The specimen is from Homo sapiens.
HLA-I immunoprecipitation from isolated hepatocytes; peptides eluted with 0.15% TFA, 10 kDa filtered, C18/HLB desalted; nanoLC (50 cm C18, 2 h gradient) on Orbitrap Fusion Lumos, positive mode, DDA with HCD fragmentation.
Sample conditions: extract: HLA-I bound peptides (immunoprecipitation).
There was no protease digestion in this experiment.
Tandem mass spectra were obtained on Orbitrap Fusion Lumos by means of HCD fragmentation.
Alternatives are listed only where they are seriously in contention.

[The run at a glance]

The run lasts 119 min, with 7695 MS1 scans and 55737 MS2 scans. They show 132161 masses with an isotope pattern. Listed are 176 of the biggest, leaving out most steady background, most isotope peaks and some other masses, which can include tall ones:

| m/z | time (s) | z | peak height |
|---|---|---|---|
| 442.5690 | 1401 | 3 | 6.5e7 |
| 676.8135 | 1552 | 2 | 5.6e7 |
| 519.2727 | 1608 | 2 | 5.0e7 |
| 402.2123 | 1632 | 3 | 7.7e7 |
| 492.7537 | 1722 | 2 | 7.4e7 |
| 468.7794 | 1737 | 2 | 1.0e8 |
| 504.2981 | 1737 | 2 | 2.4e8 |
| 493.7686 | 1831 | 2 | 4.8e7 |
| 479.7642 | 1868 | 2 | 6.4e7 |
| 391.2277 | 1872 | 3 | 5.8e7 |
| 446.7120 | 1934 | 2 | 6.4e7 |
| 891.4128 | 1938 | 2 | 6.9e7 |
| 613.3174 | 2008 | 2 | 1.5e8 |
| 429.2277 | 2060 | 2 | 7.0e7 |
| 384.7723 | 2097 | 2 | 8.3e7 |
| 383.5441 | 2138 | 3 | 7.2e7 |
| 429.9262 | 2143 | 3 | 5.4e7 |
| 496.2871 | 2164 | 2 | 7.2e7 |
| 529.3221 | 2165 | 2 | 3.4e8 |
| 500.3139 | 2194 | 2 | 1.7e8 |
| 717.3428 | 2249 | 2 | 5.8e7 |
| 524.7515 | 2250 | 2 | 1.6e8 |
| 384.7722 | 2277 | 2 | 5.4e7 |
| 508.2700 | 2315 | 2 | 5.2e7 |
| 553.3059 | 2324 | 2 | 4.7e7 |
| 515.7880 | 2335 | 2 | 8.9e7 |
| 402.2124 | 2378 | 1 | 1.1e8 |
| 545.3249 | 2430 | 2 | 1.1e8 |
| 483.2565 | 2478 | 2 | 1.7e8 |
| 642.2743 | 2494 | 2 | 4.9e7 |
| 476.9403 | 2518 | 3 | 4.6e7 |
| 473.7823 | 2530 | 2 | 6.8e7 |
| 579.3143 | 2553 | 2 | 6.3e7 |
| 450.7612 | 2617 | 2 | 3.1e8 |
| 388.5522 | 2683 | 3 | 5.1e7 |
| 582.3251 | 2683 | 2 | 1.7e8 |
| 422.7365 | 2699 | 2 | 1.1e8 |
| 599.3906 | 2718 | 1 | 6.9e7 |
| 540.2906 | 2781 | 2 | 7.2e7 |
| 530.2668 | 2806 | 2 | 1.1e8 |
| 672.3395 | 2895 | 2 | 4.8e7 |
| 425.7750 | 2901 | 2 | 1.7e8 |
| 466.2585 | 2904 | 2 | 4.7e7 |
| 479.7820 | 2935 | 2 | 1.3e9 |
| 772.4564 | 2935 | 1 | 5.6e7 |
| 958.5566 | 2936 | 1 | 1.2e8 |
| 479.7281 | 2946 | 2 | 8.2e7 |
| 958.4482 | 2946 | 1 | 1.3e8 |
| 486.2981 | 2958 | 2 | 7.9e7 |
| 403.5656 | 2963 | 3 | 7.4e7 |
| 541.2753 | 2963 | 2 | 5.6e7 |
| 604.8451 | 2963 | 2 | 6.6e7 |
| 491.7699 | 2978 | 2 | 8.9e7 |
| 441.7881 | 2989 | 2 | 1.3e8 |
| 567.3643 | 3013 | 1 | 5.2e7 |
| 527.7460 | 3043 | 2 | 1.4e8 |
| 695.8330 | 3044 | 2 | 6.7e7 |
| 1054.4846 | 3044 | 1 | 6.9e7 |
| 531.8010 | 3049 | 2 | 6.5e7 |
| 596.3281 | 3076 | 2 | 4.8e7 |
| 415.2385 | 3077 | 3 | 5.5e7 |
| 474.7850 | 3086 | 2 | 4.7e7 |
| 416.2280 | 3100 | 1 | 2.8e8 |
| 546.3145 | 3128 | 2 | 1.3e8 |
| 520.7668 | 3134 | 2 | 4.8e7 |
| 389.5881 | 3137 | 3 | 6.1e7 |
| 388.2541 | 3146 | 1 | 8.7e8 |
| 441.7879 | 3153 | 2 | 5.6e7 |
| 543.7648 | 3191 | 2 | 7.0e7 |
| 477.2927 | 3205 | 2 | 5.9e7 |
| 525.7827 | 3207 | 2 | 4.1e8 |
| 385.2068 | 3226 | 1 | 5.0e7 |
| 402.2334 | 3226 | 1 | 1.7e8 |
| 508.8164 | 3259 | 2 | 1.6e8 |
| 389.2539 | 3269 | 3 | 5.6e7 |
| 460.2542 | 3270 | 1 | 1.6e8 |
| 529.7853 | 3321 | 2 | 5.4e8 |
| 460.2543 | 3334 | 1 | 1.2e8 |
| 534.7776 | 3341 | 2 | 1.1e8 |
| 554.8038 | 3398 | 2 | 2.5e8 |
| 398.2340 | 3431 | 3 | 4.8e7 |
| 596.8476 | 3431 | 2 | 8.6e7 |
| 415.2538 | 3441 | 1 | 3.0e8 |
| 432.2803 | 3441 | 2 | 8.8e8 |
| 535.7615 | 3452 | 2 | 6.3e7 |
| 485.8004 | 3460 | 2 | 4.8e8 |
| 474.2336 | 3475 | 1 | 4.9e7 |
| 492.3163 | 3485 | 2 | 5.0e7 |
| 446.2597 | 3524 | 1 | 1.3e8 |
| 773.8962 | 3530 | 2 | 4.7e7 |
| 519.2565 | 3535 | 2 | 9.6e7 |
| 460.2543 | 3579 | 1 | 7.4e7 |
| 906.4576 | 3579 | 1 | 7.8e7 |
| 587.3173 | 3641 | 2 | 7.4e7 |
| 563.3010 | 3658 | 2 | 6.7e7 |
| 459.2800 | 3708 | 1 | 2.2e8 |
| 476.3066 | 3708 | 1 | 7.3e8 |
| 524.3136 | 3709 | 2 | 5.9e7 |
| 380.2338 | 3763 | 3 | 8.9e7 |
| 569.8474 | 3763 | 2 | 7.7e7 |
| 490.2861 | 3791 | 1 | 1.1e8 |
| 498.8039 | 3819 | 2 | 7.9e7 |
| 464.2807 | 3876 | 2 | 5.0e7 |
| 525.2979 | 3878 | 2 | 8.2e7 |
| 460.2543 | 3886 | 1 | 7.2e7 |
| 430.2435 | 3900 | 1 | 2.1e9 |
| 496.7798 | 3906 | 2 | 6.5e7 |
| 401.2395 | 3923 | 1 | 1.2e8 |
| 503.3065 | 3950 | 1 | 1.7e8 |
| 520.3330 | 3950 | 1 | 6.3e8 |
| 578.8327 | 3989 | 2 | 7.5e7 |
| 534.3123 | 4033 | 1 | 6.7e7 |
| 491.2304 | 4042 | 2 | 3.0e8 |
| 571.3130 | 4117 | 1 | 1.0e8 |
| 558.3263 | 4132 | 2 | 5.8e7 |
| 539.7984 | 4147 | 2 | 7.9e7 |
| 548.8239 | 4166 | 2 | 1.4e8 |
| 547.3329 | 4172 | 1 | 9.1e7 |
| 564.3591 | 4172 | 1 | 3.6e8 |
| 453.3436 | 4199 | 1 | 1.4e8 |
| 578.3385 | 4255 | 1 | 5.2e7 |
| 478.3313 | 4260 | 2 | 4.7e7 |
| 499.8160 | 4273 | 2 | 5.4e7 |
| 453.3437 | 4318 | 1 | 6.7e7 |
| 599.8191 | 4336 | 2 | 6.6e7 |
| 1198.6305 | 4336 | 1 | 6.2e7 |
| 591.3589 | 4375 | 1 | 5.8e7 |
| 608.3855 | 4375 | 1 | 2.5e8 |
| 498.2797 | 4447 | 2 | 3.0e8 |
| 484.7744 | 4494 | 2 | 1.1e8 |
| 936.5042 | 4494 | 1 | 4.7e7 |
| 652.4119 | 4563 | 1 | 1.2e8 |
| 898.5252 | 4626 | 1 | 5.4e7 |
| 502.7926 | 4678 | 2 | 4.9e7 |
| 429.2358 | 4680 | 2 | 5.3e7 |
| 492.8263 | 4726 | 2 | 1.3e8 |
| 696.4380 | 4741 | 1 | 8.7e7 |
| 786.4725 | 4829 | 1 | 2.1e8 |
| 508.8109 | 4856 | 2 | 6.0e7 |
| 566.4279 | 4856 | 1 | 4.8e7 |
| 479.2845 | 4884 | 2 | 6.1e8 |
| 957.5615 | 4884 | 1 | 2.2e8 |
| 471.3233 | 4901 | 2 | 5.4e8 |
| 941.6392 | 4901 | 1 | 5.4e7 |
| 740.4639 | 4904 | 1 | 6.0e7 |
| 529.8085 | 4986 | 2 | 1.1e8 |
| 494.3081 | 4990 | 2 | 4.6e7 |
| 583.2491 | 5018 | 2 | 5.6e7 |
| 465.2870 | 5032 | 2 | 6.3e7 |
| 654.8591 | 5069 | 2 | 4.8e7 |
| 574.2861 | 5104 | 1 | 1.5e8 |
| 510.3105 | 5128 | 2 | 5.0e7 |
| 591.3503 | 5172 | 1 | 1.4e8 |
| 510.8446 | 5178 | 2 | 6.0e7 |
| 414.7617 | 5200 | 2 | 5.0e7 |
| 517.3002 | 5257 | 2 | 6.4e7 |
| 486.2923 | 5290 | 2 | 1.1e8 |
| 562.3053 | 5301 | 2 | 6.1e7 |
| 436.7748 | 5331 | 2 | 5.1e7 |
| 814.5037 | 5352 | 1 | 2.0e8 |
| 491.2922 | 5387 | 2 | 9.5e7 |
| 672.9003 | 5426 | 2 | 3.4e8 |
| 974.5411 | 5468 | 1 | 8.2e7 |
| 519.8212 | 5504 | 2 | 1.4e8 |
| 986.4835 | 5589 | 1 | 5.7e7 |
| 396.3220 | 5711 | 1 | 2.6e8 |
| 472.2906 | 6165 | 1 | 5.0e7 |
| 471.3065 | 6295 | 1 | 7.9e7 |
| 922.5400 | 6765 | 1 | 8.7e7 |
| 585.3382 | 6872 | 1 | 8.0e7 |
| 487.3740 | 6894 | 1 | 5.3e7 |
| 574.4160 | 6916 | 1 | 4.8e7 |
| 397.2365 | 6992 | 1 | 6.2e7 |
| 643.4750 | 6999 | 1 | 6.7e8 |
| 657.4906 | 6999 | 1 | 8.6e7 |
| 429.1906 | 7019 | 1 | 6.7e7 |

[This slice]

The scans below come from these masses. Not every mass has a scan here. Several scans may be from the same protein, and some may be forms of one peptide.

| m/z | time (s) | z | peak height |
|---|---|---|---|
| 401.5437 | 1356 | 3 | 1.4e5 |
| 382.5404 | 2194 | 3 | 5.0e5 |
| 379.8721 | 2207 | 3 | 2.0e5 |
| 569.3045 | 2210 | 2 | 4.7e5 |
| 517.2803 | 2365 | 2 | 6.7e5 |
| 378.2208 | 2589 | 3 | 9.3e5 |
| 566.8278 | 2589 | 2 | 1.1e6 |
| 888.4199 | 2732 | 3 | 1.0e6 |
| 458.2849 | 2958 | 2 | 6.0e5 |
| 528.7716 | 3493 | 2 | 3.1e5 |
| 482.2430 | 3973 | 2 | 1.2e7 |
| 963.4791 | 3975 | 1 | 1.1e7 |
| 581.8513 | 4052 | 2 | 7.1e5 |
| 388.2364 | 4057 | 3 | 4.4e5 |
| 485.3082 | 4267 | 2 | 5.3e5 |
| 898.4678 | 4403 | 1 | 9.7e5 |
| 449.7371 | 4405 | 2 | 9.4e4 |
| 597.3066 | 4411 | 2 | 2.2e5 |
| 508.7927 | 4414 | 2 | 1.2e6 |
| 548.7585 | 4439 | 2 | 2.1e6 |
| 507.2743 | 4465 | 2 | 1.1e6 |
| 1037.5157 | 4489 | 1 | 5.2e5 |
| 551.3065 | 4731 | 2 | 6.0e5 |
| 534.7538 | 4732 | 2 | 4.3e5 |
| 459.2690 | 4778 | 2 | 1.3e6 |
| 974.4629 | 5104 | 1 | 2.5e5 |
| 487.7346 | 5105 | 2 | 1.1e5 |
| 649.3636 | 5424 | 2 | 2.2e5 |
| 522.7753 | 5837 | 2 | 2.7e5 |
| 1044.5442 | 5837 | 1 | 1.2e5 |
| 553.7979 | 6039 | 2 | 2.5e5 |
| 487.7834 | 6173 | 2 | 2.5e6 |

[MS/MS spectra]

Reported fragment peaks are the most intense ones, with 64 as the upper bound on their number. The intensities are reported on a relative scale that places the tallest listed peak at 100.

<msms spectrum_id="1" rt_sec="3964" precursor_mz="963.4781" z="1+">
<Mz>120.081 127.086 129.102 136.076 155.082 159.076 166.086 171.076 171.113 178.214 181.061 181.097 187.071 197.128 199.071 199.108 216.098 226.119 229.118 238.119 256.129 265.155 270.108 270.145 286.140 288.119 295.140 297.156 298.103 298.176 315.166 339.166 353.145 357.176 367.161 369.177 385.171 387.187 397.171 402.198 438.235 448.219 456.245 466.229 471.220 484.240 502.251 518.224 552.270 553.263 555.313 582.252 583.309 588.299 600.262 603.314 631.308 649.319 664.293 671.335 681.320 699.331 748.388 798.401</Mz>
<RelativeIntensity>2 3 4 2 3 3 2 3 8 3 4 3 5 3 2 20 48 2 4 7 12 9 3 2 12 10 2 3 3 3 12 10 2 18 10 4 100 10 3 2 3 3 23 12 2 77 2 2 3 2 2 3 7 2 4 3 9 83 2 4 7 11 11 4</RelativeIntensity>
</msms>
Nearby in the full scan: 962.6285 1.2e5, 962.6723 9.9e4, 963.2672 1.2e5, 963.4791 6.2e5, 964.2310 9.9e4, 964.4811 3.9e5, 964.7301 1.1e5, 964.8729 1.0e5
Best candidate: SQVPTGEVF, probability 0.99
Fragment assignments: 385.171 (int. PTGE) | 649.319 (y6+) | 484.240 (int. PTGEV) | 216.098 (b2+) | 315.166 (b3+) | 286.140 (int. GEV) | 256.129 (int. PTG) | 699.331 (b7+) | 748.388 (y7+) | 288.119 (int. TGE) | 387.187 (int. TGEV) | 265.155 (y2+) | 631.308 (y6-H2O+) | 238.119 (int. PTG-H2O) | 681.320 (b7-H2O+) | 798.401 (b8+) | 671.335 (a7+) | 270.108 (int. TGE-H2O) | 552.270 (y5+) | 298.176 (int. VPT) | 120.081 (immonium F) | 553.263 (b6-NH3+) | 166.086 (y1+)

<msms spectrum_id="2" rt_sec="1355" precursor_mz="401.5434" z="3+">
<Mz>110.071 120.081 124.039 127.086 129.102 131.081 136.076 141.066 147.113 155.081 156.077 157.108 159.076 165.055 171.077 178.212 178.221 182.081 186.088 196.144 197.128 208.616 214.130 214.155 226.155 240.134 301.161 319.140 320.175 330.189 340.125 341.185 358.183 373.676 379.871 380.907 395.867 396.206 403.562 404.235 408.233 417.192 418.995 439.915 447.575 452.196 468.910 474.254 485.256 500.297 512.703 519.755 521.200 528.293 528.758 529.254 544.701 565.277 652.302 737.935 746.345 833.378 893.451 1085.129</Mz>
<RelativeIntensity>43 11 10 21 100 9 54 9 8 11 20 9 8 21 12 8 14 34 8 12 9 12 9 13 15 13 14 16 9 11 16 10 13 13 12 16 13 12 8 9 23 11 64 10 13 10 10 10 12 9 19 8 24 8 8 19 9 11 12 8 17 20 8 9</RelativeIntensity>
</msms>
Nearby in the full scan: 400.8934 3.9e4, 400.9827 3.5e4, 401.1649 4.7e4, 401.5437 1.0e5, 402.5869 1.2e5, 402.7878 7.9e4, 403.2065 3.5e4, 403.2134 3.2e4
Best candidate: KQISPKSDHY, probability 0.99
Fragment assignments: 136.076 (immonium Y) | 110.071 (immonium H) | 182.081 (y1+) | 521.200 (y4+) | 833.378 (y7+) | 529.254 (y9-NH3++) | 746.345 (y6+) | 340.125 (int. SDH) | 319.140 (y2+) | 240.134 (b2-NH3+) | 395.867 (precursor-NH3+++) | 373.676 (y6++) | 417.192 (y7++) | 120.081 (b2-H2O++) | 528.758 (y9-H2O++)

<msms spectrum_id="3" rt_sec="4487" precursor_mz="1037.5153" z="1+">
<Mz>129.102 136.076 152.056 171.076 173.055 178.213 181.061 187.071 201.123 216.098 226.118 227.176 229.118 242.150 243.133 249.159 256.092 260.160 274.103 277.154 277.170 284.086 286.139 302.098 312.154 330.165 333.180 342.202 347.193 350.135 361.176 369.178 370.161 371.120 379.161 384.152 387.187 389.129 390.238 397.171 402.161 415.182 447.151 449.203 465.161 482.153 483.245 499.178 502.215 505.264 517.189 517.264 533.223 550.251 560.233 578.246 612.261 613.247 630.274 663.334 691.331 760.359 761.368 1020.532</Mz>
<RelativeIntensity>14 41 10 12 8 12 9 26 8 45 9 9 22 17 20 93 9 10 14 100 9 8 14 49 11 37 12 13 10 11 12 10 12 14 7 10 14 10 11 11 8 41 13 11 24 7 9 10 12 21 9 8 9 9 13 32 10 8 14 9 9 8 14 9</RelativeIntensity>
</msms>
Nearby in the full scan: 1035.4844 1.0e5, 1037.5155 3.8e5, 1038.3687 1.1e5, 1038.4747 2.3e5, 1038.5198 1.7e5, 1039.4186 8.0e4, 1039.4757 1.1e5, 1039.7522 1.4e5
Best candidate: YLLDGESQL, probability 0.99
Fragment assignments: 277.154 (b2+) | 249.159 (a2+) | 302.098 (int. DGE) | 136.076 (immonium Y) | 415.182 (int. LDGE) | 505.264 (b4+) | 242.150 (y2-H2O+) | 286.139 (int. LDG) | 761.368 (y7+) | 630.274 (y6-H2O+) | 274.103 (int. GES) | 342.202 (int. LLD) | 390.238 (b3+) | 347.193 (y3+) | 389.129 (int. DGES) | 260.160 (y2+) | 663.334 (a6+) | 691.331 (b6+) | 256.092 (int. GES-H2O) | 760.359 (b7-H2O+) | 284.086 (int. DGE-H2O) | 402.161 (int. GESQ)

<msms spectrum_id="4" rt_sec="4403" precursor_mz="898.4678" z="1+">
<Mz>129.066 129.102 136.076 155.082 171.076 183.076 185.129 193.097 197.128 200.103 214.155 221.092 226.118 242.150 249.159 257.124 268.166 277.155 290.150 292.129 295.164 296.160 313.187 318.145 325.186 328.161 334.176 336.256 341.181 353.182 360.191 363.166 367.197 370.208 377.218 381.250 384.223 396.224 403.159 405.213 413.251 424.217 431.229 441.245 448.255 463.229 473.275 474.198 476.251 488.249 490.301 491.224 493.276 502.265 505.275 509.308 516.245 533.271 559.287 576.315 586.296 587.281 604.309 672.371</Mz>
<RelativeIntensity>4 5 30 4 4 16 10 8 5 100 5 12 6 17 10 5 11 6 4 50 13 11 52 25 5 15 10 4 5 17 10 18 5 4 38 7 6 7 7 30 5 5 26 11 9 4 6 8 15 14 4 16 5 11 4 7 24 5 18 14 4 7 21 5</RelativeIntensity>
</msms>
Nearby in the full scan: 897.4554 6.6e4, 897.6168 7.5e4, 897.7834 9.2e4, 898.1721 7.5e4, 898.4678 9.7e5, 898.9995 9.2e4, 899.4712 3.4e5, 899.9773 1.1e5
Best candidate: AQIAGYLY, probability 0.85; AQYLQIY, probability 0.15
Fragment assignments (best match): 200.103 (b2+) | 313.187 (b3+) | 292.129 (int. AGY) | 405.213 (int. IAGY) | 136.076 (immonium Y) | 604.309 (b6+) | 242.150 (int. IAG) | 576.315 (a6+) | 295.164 (y2+) | 441.245 (b5+) | 334.176 (int. GYL) | 587.281 (b6-NH3+) | 277.155 (y2-H2O+) | 384.223 (b4+) | 367.197 (b4-NH3+) | 413.251 (a5+) | 424.217 (b5-NH3+) | 370.208 (int. QIAG)

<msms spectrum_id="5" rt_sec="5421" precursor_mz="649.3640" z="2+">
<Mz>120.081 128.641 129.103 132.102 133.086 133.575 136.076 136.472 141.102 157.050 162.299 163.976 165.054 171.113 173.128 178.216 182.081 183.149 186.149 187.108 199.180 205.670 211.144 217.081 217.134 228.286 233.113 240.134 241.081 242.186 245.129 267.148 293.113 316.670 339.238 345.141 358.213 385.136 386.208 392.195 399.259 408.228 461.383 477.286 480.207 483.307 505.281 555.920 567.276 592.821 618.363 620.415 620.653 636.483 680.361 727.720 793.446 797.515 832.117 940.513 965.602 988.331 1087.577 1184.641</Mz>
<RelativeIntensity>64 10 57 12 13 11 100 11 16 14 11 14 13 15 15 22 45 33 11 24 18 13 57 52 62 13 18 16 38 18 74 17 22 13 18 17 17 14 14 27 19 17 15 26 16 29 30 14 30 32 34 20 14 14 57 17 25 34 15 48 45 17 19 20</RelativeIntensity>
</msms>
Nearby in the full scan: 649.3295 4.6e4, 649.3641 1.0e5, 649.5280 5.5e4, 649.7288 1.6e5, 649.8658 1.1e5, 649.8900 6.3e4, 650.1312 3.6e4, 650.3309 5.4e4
Best candidate: LPFFILKQEY, probability 0.99
Fragment assignments: 136.076 (immonium Y) | 120.081 (immonium F) | 680.361 (y5+) | 211.144 (b2+) | 940.513 (y7+) | 182.081 (y1+) | 618.363 (b5+) | 183.149 (a2+) | 592.821 (y9++) | 567.276 (y4+) | 505.281 (b4+) | 392.195 (int. PFF) | 477.286 (a4+) | 793.446 (y6+) | 293.113 (y2-H2O+) | 1184.641 (y9+) | 1087.577 (y8+) | 408.228 (int. FFI) | 358.213 (b3+)

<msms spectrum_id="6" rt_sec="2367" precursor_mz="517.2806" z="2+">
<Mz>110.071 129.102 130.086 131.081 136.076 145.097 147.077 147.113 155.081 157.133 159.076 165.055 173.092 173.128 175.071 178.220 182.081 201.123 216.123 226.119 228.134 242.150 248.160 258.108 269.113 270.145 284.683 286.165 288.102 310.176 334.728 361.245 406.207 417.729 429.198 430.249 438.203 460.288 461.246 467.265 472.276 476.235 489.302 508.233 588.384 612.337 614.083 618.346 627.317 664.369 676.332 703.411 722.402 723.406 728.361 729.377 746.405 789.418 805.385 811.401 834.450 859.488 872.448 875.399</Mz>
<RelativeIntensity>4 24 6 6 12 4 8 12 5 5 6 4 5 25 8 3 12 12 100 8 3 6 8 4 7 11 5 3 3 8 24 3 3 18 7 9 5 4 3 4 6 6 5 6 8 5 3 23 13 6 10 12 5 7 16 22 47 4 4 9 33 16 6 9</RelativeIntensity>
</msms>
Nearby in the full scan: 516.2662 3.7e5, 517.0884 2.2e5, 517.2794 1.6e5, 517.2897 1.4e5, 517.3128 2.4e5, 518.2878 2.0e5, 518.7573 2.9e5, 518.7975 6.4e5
Best candidate: SSIQEQITK, probability 0.99
Fragment assignments: 746.405 (y6+) | 129.102 (y1-H2O+) | 618.346 (y5+) | 729.377 (y6-NH3+) | 859.488 (y7+) | 147.113 (y1+) | 270.145 (b3-H2O+) | 430.249 (y7++) | 175.071 (b2+) | 248.160 (y2+) | 147.077 (a2+) | 472.276 (y4-NH3+) | 130.086 (y1-NH3+) | 489.302 (y4+) | 361.245 (y3+)

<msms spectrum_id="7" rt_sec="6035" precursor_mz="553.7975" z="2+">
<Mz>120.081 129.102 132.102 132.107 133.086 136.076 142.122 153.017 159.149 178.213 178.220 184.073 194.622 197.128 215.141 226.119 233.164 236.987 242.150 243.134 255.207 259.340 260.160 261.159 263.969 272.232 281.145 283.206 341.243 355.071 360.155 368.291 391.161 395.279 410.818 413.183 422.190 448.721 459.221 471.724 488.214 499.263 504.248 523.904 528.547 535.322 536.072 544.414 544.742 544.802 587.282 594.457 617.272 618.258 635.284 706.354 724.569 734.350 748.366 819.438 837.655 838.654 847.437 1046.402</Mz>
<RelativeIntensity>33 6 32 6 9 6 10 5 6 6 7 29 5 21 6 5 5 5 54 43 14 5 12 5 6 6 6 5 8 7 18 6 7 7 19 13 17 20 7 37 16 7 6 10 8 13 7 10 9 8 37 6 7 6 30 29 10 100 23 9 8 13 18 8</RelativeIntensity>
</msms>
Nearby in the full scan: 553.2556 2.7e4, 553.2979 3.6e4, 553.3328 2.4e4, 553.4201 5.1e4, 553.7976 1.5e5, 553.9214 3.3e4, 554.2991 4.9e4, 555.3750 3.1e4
Best candidate: VPFDQFIQL, probability 0.99
Fragment assignments: 734.350 (b6+) | 242.150 (y2-H2O+) | 243.134 (y2-NH3+) | 587.282 (b5+) | 120.081 (immonium F) | 132.102 (y1+) | 635.284 (int. PFDQF) | 706.354 (a6+) | 748.366 (int. PFDQFI) | 197.128 (b2+) | 360.155 (int. PFD) | 847.437 (b7+) | 488.214 (int. PFDQ) | 260.160 (y2+) | 819.438 (a7+) | 459.221 (b4+) | 391.161 (int. FDQ) | 504.248 (int. DQFI)

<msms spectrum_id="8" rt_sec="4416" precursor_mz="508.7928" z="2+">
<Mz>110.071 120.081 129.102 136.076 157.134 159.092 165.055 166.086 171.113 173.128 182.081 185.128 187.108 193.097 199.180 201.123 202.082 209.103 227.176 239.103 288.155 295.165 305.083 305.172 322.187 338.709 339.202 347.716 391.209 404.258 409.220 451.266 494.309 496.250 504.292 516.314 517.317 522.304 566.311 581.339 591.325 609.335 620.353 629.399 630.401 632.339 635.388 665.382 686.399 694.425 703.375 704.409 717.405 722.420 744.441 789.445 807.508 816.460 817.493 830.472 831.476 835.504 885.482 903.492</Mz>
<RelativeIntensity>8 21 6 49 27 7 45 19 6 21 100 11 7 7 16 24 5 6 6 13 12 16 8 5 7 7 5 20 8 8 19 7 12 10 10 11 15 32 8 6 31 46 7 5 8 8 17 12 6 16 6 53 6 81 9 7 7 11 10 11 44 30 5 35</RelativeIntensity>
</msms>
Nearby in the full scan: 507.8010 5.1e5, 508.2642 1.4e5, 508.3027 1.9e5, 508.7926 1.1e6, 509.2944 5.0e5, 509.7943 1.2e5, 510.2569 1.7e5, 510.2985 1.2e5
Best candidate: ISIAHSLLY, probability 0.99
Fragment assignments: 182.081 (y1+) | 722.420 (b7+) | 704.409 (b7-H2O+) | 136.076 (immonium Y) | 609.335 (b6+) | 903.492 (y8+) | 522.304 (b5+) | 591.325 (b6-H2O+) | 835.504 (b8+) | 157.134 (int. IA-CO) | 201.123 (b2+) | 173.128 (a2+) | 409.220 (int. SIAH) | 199.180 (int. LL-CO) | 295.165 (y2+) | 694.425 (a7+) | 494.309 (a5+) | 185.128 (int. IA) | 816.460 (y7+) | 817.493 (b8-H2O+) | 504.292 (b5-H2O+) | 110.071 (immonium H) | 632.339 (y5+) | 451.266 (int. HSLL) | 807.508 (a8+) | 322.187 (int. IAH) | 581.339 (a6+) | 209.103 (int. AH) | 227.176 (int. LL) | 703.375 (y6+) | 305.172 (b6++) | 885.482 (y8-H2O+)

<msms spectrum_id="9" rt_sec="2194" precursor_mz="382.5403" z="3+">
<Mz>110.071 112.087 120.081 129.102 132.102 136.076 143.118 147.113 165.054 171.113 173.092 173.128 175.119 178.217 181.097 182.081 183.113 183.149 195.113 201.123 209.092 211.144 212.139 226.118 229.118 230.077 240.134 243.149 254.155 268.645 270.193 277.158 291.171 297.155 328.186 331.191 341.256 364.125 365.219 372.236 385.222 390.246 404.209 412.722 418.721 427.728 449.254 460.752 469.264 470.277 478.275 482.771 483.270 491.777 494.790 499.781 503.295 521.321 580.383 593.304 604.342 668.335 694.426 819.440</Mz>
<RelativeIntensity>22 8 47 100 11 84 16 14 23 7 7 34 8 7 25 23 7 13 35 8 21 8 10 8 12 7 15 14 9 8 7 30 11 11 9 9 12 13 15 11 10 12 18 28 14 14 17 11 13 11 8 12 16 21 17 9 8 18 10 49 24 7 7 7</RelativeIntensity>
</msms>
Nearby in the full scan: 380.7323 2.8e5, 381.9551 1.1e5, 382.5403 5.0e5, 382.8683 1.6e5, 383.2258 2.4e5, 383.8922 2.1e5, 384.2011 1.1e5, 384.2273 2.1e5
Best candidate: [Gln->pyro-Glu]-QPLRDSRKY, probability 0.99
Fragment assignments: 136.076 (immonium Y) | 593.304 (b5+) | 277.158 (y4++) | 412.722 (y6++) | 181.097 (a2+) | 182.081 (y1+) | 209.092 (b2+) | 404.209 (y6-NH3++) | 449.254 (y3-NH3+) | 418.721 (b7++) | 469.264 (y7++) | 482.771 (b8++) | 372.236 (int. SRK) | 297.155 (b5++) | 460.752 (y7-NH3++) | 112.087 (immonium R-NH3) | 268.645 (y4-NH3++) | 478.275 (b4+) | 668.335 (y5+)

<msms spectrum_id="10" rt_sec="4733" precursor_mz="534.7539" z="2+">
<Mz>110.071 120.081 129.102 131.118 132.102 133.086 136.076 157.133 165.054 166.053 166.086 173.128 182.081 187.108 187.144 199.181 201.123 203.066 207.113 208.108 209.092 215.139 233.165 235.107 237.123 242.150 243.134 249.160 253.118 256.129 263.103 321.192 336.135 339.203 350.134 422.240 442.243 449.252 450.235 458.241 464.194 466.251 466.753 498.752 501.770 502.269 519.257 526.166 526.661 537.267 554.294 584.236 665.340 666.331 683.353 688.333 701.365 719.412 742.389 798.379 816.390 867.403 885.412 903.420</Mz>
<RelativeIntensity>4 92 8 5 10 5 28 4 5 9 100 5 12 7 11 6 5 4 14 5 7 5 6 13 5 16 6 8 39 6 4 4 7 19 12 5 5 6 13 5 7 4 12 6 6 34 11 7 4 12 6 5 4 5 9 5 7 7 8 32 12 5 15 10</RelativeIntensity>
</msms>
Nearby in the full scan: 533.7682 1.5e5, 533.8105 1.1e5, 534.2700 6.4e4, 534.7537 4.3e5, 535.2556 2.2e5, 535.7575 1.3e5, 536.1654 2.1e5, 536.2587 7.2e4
Best candidate: QPLQSFDSF, probability 0.95
Fragment assignments: 166.086 (y1+) | 120.081 (immonium F) | 253.118 (y2+) | 798.379 (b7-H2O+) | 339.203 (b3+) | 242.150 (int. LQ) | 885.412 (b8-H2O+) | 450.235 (b4-NH3+) | 235.107 (y2-H2O+) | 537.267 (b5-NH3+) | 816.390 (b7+) | 350.134 (y3-H2O+) | 903.420 (b8+) | 683.353 (b6-H2O+) | 209.092 (b2-NH3+) | 701.365 (b6+) | 449.252 (b4-H2O+) | 554.294 (b5+) | 208.108 (b2-H2O+) | 688.333 (int. PLQSFD) | 584.236 (y5-H2O+) | 203.066 (int. DS) | 321.192 (b3-H2O+) | 263.103 (int. FD)

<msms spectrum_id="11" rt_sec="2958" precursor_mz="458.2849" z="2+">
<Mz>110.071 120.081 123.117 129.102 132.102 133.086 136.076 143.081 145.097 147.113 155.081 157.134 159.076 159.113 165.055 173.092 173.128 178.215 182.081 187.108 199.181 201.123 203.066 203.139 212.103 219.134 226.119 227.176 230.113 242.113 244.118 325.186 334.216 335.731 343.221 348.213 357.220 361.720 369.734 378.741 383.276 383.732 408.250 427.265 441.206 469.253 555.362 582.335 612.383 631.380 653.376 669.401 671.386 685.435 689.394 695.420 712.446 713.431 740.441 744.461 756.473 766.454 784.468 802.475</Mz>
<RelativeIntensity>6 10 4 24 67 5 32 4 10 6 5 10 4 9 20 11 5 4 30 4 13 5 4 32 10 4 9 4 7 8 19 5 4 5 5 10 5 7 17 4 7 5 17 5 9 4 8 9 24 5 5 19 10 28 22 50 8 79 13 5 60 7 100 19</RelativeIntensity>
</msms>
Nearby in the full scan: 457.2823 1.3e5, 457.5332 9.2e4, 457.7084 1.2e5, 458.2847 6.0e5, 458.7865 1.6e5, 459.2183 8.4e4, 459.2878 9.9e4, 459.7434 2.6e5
Best candidate: ILRTAGTAL, probability 0.99
Fragment assignments: 784.468 (b8+) | 713.431 (b7+) | 132.102 (y1+) | 756.473 (a8+) | 695.420 (b7-H2O+) | 203.139 (y2+) | 685.435 (a7+) | 612.383 (b6+) | 689.394 (y7+) | 802.475 (y8+) | 199.181 (a2+) | 173.092 (int. TA) | 212.103 (int. TAG-H2O) | 145.097 (int. TA-CO) | 348.213 (b7-H2O++) | 671.386 (y7-H2O+) | 555.362 (b5+) | 230.113 (int. TAG) | 766.454 (b8-H2O+) | 383.276 (b3+) | 155.081 (int. TA-H2O) | 357.220 (b7++) | 383.732 (b8-H2O++) | 227.176 (b2+) | 159.076 (int. GT)

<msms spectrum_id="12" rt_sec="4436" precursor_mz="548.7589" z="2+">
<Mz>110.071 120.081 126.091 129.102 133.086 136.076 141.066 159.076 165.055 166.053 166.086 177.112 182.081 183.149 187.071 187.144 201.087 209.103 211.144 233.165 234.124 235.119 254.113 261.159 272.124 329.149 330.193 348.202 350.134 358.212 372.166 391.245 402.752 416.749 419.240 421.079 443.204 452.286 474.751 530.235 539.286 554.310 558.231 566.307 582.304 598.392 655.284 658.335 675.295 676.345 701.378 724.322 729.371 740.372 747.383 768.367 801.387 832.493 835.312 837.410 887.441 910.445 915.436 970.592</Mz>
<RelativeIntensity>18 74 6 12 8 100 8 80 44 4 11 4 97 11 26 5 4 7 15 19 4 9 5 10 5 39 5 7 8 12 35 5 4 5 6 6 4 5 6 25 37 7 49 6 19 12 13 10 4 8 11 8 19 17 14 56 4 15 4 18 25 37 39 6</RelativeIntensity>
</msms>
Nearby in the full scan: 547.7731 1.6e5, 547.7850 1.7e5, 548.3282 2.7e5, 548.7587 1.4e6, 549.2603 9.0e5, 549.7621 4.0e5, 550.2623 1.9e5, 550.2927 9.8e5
Best candidate: DAYAHPLFY, probability 0.99
Fragment assignments: 136.076 (immonium Y) | 182.081 (y1+) | 159.076 (a2+) | 120.081 (immonium F) | 768.367 (b7+) | 558.231 (b5+) | 329.149 (y2+) | 915.436 (b8+) | 910.445 (y7+) | 539.286 (y4+) | 372.166 (int. YAH) | 187.071 (b2+) | 887.441 (a8+) | 530.235 (a5+) | 233.165 (int. LF-CO) | 110.071 (immonium H) | 740.372 (a7+) | 211.144 (int. PL) | 747.383 (y6+) | 655.284 (b6+) | 358.212 (int. PLF) | 183.149 (int. PL-CO) | 261.159 (int. LF) | 235.119 (int. HP) | 350.134 (b3+) | 676.345 (y5+) | 348.202 (int. HPL) | 209.103 (int. AH) | 419.240 (int. AHPL) | 443.204 (int. AYAH)

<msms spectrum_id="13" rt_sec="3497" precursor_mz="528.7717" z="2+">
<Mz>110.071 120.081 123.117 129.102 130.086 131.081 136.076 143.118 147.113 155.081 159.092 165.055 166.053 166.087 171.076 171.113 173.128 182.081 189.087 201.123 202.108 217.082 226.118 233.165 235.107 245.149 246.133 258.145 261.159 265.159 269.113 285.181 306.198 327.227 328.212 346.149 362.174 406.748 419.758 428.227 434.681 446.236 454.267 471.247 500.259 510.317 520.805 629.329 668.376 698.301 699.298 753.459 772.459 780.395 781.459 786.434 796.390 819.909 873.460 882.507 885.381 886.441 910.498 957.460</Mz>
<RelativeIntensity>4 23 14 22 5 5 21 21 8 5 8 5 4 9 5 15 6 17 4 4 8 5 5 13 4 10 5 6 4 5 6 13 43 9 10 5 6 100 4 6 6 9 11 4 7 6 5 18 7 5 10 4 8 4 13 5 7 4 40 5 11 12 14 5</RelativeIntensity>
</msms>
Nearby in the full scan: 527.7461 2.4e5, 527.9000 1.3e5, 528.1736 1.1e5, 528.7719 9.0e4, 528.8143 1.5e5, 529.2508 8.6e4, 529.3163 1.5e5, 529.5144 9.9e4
Best candidate: VAFDKINSY, probability 0.98
Fragment assignments: 120.081 (immonium F) | 136.076 (immonium Y) | 143.118 (a2+) | 182.081 (y1+) | 171.113 (b2+) | 269.113 (y2+) | 957.460 (y8+)

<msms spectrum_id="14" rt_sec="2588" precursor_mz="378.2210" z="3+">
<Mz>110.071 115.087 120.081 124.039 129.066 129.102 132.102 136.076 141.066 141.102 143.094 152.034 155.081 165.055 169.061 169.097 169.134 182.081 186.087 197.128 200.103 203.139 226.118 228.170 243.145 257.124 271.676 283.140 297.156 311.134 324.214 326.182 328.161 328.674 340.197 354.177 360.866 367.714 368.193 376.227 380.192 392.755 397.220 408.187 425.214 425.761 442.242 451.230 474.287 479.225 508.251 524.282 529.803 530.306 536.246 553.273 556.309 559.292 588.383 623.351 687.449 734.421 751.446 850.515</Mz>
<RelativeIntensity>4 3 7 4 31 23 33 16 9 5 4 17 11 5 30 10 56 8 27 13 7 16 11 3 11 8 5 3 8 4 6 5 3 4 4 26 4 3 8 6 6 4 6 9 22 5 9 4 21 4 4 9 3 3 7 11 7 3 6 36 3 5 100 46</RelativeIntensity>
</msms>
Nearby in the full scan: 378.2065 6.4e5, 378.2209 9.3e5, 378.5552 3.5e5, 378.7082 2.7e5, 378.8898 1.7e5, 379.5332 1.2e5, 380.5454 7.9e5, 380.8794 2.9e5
Best candidate: GQPVKVRVSY, probability 0.98
Fragment assignments: 751.446 (y6+) | 169.134 (int. PV-CO) | 850.515 (y7+) | 623.351 (y5+) | 169.061 (b2-NH3+) | 186.087 (b2+) | 474.287 (y8++) | 136.076 (immonium Y) | 197.128 (int. PV) | 226.118 (int. QP) | 524.282 (y4+) | 182.081 (y1+) | 376.227 (y6++) | 425.761 (y7++) | 734.421 (y6-NH3+) | 530.306 (y9-NH3++ 13C) | 529.803 (y9-NH3++) | 228.170 (int. VK) | 283.140 (b3+) | 367.714 (y6-NH3++)

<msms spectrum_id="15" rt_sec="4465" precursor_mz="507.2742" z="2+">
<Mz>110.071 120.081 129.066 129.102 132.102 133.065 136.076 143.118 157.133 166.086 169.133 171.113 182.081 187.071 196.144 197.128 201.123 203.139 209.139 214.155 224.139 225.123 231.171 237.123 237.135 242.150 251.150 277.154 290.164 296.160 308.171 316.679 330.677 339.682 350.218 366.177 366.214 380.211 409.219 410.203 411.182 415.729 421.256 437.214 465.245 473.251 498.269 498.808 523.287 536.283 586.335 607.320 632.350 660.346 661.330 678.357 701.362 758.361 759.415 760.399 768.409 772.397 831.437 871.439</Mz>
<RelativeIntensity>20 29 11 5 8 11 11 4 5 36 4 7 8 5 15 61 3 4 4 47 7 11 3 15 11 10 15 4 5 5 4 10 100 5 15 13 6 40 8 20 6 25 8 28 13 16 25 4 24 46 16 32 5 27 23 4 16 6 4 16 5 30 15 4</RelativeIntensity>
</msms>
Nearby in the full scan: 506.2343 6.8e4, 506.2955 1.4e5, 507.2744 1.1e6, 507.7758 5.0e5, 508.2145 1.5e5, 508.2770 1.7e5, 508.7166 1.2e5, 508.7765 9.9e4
Best candidate: QIADIHVAF, probability 0.99
Fragment assignments: 330.677 (b6-H2O++) | 214.155 (a2+) | 380.211 (b7-H2O++) | 166.086 (y1+) | 772.397 (y7+) | 120.081 (immonium F) | 437.214 (int. ADIH) | 660.346 (b6-H2O+) | 498.269 (precursor-H2O++) | 415.729 (b8-H2O++) | 523.287 (b5-H2O+) | 661.330 (b6-NH3+) | 110.071 (immonium H) | 410.203 (b4-H2O+) | 586.335 (y5+) | 760.399 (b7-NH3+) | 473.251 (y4+) | 701.362 (y6+) | 831.437 (b8-NH3+) | 237.123 (y2+) | 251.150 (int. IH) | 350.218 (int. IHV) | 366.177 (int. DIH) | 465.245 (int. DIHV) | 225.123 (b2-NH3+) | 237.135 (int. HV) | 242.150 (b2+) | 421.256 (int. IHVA) | 171.113 (int. VA) | 224.139 (b2-H2O+) | 339.682 (b6++) | 296.160 (b3-NH3+) | 187.071 (int. AD) | 308.171 (int. HVA) | 759.415 (b7-H2O+) | 678.357 (b6+) | 143.118 (int. VA-CO) | 209.139 (int. HV-CO)

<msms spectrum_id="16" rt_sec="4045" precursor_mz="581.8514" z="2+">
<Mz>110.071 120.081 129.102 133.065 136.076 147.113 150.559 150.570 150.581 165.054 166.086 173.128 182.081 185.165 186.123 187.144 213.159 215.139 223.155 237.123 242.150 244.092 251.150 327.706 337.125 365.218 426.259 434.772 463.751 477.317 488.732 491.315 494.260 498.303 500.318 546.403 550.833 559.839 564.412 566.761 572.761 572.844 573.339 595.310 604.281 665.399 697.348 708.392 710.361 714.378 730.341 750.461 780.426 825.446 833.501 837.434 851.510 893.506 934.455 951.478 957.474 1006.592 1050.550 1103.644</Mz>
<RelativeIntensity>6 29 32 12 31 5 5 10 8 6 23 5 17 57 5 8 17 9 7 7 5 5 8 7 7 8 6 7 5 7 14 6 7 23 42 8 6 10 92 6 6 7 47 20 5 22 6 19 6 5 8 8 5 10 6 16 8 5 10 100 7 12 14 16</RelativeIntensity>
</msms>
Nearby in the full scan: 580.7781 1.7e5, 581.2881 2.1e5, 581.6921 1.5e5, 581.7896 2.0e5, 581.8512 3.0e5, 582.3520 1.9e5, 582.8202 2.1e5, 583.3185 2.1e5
Best candidate: RLIDRITLY, probability 0.99
Fragment assignments: 573.339 (precursor-NH3++) | 136.076 (immonium Y) | 498.303 (b4+) | 665.399 (y5+) | 182.081 (y1+) | 1006.592 (y8+) | 750.461 (b6-NH3+) | 851.510 (b7-NH3+) | 327.706 (b5++) | 572.844 (precursor-H2O++) | 434.772 (b7++) | 491.315 (b8++) | 426.259 (b7-NH3++) | 893.506 (y7+) | 780.426 (y6+)

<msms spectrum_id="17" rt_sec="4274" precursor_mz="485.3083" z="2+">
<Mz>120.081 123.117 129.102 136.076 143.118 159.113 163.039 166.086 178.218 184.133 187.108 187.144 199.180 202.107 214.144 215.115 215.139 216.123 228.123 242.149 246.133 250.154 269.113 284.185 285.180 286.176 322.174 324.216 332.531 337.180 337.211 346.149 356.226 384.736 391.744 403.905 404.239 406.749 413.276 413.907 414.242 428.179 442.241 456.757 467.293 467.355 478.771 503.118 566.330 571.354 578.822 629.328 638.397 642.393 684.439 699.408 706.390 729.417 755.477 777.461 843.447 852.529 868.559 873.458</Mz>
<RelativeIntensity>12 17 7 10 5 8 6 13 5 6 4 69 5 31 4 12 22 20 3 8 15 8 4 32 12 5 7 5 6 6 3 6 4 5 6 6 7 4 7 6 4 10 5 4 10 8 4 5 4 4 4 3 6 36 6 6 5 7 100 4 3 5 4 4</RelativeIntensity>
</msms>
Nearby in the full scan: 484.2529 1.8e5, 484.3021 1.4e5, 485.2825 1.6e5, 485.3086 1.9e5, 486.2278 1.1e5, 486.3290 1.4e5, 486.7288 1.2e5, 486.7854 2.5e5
Best candidate: TLISRLPAV, probability 0.99
Fragment assignments: 755.477 (y7+) | 187.144 (a2+) | 642.393 (y6+) | 215.139 (b2+) | 684.439 (b6+) | 286.176 (y3+) | 852.529 (b8+) | 571.354 (b5+) | 868.559 (y8+)

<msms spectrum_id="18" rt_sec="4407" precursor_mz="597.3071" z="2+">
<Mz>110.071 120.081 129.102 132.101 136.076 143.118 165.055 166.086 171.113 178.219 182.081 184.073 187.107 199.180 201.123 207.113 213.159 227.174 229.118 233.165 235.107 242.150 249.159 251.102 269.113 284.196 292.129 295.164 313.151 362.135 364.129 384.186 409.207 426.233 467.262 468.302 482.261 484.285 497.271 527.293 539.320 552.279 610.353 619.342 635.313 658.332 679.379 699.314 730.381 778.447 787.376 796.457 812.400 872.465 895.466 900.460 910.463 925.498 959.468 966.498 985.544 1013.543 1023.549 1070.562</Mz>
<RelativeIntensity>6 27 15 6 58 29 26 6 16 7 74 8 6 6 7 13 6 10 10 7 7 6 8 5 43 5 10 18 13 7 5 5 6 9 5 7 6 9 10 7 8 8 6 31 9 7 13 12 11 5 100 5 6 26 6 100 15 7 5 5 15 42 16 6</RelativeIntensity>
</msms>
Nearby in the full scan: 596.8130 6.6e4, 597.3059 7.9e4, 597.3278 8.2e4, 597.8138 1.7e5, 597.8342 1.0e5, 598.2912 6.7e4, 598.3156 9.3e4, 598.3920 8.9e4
Best candidate: APSQILSVESY, probability 0.98
Fragment assignments: 182.081 (y1+) | 136.076 (immonium Y) | 269.113 (y2+) | 313.151 (int. PSQ) | 679.379 (b7-H2O+) | 497.271 (b5+) | 426.233 (int. PSQI) | 539.320 (int. PSQIL) | 925.498 (b9+) | 610.353 (b6+) | 778.447 (b8-H2O+) | 251.102 (y2-H2O+) | 384.186 (b4+) | 796.457 (b8+)
Looks chimeric with: AVLYQPLFDK [z=2] - 171.113 (b2+) | 284.196 (b3+) | 409.207 (y3+) | 619.342 (y5+) | 910.463 (y7+) | 1023.549 (y8+)

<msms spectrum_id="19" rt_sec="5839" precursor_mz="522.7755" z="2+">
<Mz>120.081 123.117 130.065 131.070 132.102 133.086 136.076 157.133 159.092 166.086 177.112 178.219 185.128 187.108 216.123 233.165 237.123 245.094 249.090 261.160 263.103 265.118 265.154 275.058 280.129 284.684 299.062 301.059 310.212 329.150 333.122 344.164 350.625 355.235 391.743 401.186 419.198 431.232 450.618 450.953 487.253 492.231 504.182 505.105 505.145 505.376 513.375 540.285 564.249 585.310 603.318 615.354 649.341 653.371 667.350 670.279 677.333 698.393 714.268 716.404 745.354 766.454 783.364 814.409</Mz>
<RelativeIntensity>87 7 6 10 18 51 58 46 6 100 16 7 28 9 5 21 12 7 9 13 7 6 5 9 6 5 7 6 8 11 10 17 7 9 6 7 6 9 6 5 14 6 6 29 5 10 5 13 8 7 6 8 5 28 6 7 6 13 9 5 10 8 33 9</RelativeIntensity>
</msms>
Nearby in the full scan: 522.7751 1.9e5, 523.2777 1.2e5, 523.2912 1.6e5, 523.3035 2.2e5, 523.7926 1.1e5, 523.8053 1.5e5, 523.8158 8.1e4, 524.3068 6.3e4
Best candidate: ALIGLM[Oxidation]TYF, probability 0.99
Fragment assignments: 166.086 (y1+) | 120.081 (immonium F) | 136.076 (immonium Y) | 157.133 (a2+) | 185.128 (b2+) | 698.393 (b7-H2O+) | 329.150 (y2+) | 431.232 (int. IGLM[Oxidation]) | 355.235 (b4+) | 615.354 (b6+) | 419.198 (int. GLM[Oxidation]T) | 716.404 (b7+)

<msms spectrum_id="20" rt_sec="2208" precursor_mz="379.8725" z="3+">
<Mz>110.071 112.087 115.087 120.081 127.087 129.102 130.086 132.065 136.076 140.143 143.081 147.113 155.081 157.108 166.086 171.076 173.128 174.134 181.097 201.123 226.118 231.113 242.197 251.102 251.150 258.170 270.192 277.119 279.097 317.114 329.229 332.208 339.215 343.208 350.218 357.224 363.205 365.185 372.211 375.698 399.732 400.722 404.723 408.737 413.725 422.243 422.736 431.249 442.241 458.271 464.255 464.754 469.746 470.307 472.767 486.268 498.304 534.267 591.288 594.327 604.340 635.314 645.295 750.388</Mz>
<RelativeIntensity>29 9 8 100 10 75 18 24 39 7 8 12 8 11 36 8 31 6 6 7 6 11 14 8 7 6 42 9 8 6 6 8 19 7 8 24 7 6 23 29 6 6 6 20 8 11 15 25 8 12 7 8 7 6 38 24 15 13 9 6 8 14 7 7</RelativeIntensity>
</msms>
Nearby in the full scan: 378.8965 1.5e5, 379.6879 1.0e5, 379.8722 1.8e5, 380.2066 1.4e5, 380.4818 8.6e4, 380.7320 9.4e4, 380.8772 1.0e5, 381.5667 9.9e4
Best candidate: RLSETRTQF, probability 0.99
Fragment assignments: 120.081 (immonium F) | 270.192 (b2+) | 166.086 (y1+) | 486.268 (b4+) | 357.224 (b3+) | 372.211 (b6++) | 339.215 (b3-H2O+) | 422.736 (b7++) | 635.314 (y5-NH3+) | 242.197 (a2+) | 534.267 (y4-NH3+) | 458.271 (a4+) | 127.087 (b2-NH3++) | 112.087 (immonium R-NH3) | 277.119 (y2-NH3+) | 363.205 (b6-H2O++) | 329.229 (a3+)

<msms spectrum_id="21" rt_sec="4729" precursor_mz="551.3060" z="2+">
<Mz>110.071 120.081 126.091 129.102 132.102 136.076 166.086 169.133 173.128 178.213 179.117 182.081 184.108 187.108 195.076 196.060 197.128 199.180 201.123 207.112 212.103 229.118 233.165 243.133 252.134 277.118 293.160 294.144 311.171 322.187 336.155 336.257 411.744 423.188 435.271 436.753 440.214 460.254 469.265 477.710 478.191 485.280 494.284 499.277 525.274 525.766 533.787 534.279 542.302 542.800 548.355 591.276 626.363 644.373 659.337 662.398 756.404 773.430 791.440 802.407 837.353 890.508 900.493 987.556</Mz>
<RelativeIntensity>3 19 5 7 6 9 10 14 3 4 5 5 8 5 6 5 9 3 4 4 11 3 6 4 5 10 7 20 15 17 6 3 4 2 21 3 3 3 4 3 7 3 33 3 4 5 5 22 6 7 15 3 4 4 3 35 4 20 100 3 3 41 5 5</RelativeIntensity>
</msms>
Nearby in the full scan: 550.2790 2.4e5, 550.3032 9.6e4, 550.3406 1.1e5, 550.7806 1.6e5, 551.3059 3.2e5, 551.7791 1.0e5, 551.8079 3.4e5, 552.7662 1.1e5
Best candidate: NPVENIIRF, probability 0.99
Fragment assignments: 791.440 (y6+) | 890.508 (y7+) | 662.398 (y5+) | 494.284 (y8++) | 435.271 (y3+) | 773.430 (y6-H2O+) | 294.144 (b3-NH3+) | 120.081 (immonium F) | 322.187 (y2+) | 311.171 (b3+) | 548.355 (y4+) | 169.133 (int. PV-CO) | 212.103 (b2+) | 166.086 (y1+) | 197.128 (int. PV) | 184.108 (a2+) | 542.800 (precursor-H2O++ 13C) | 293.160 (b3-H2O+) | 542.302 (precursor-H2O++) | 195.076 (b2-NH3+) | 987.556 (y8+) | 201.123 (int. VE-CO) | 485.280 (y8-H2O++) | 229.118 (int. VE) | 440.214 (b4+) | 460.254 (b8-NH3++) | 436.753 (y7-H2O++) | 423.188 (b4-NH3+)

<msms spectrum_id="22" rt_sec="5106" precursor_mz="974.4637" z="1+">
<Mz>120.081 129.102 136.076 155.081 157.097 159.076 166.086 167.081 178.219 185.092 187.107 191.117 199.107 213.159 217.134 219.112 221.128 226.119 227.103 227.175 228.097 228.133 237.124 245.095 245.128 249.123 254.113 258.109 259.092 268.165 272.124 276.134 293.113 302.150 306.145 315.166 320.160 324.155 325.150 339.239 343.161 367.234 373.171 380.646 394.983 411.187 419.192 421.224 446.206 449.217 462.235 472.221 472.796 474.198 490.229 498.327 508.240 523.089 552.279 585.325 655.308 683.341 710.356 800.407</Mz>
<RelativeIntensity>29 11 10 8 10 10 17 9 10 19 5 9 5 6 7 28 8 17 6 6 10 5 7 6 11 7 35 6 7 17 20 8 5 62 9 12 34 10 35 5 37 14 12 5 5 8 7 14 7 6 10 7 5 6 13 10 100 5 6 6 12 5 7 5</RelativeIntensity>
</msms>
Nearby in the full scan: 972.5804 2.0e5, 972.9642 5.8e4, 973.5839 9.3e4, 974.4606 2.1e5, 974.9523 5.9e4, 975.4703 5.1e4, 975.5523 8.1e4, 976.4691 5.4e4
Best candidate: FATFPSSAF, probability 0.99
Fragment assignments: 508.240 (y5+) | 343.161 (int. PSSA) | 254.113 (int. PSS-H2O) | 320.160 (b3+) | 120.081 (immonium F) | 219.112 (b2+) | 272.124 (int. PSS) | 166.086 (y1+) | 490.229 (y5-H2O+) | 655.308 (y6+) | 324.155 (y3+) | 191.117 (a2+) | 306.145 (y3-H2O+) | 411.187 (y4+) | 419.192 (int. FPSS) | 237.124 (y2+) | 449.217 (b4-H2O+)

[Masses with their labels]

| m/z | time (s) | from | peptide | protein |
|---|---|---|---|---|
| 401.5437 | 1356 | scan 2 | KQISPKSDHY | PALLD |
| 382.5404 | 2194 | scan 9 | [Gln->pyro-Glu]-QPLRDSRKY | PRPF8 |
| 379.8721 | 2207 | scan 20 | RLSETRTQF | SYNE1 |
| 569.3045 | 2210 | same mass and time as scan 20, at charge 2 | RLSETRTQF | SYNE1 |
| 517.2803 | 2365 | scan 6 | SSIQEQITK | SYNE1 |
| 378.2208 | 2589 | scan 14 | GQPVKVRVSY | PRPF8 |
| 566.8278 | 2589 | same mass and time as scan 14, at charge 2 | GQPVKVRVSY | PRPF8 |
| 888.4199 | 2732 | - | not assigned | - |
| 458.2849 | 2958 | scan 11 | ILRTAGTAL | GNE |
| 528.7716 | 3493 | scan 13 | VAFDKINSY | SYNE1 |
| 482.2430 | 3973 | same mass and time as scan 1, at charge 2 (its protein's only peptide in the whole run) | SQVPTGEVF | CFHR1 (or a close relative) (rests on one peptide) |
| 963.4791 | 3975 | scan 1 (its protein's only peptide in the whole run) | SQVPTGEVF | CFHR1 (or a close relative) (rests on one peptide) |
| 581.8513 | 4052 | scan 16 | RLIDRITLY | SYNE1 |
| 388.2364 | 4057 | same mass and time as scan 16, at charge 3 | RLIDRITLY | SYNE1 |
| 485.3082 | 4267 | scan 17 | TLISRLPAV | RCC1 |
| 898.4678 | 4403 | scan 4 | AQIAGYLY | PRPF8 |
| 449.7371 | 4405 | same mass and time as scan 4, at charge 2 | AQIAGYLY | PRPF8 |
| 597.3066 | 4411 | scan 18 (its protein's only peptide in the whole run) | APSQILSVESY | PIK3R4 (rests on one peptide) |
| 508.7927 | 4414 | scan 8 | ISIAHSLLY | PDE2A |
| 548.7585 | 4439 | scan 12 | DAYAHPLFY | PDE2A |
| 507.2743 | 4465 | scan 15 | QIADIHVAF | SYNE1 |
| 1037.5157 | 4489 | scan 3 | YLLDGESQL | PDE2A |
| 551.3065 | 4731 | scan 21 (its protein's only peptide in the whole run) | NPVENIIRF | STYX (rests on one peptide) |
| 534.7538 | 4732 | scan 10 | QPLQSFDSF | MAFB |
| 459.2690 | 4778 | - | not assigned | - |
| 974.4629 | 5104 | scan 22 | FATFPSSAF | DCTN1 |
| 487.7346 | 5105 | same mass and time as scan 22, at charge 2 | FATFPSSAF | DCTN1 |
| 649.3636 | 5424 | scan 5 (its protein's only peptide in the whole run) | LPFFILKQEY | F2RL2 (rests on one peptide) |
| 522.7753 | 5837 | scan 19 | ALIGLM[Oxidation]TYF | PRPF8 |
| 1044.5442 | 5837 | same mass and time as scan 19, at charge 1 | ALIGLM[Oxidation]TYF | PRPF8 |
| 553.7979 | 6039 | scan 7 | VPFDQFIQL | GNE |
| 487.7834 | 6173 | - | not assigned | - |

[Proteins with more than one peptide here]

- Scans 3, 8 and 12: 3 peptides of cGMP-dependent 3',5'-cyclic phosphodiesterase (PDE2A, O00408). These scans cover residues 84-92, 480-488 and 546-554 of its 941 residues.
- Scans 4, 9, 14 and 19: 4 peptides of Pre-mRNA-processing-splicing factor 8 (PRPF8, Q6P2Q9). These scans cover residues 211-219, 438-447, 1266-1274 and 2122-2129 of its 2335 residues.
- Scans 6, 13, 15, 16 and 20: 5 peptides of Nesprin-1 (SYNE1, Q8NF91). These scans cover residues 900-908, 2483-2491, 3585-3593, 6724-6732 and 7137-7145 of its 8797 residues.
- Scans 7 and 11: 2 peptides of Bifunctional UDP-N-acetylglucosamine 2-epimerase/N-acetylmannosamine kinase (GNE, Q9Y223). These scans cover residues 282-290 and 641-649 of its 722 residues.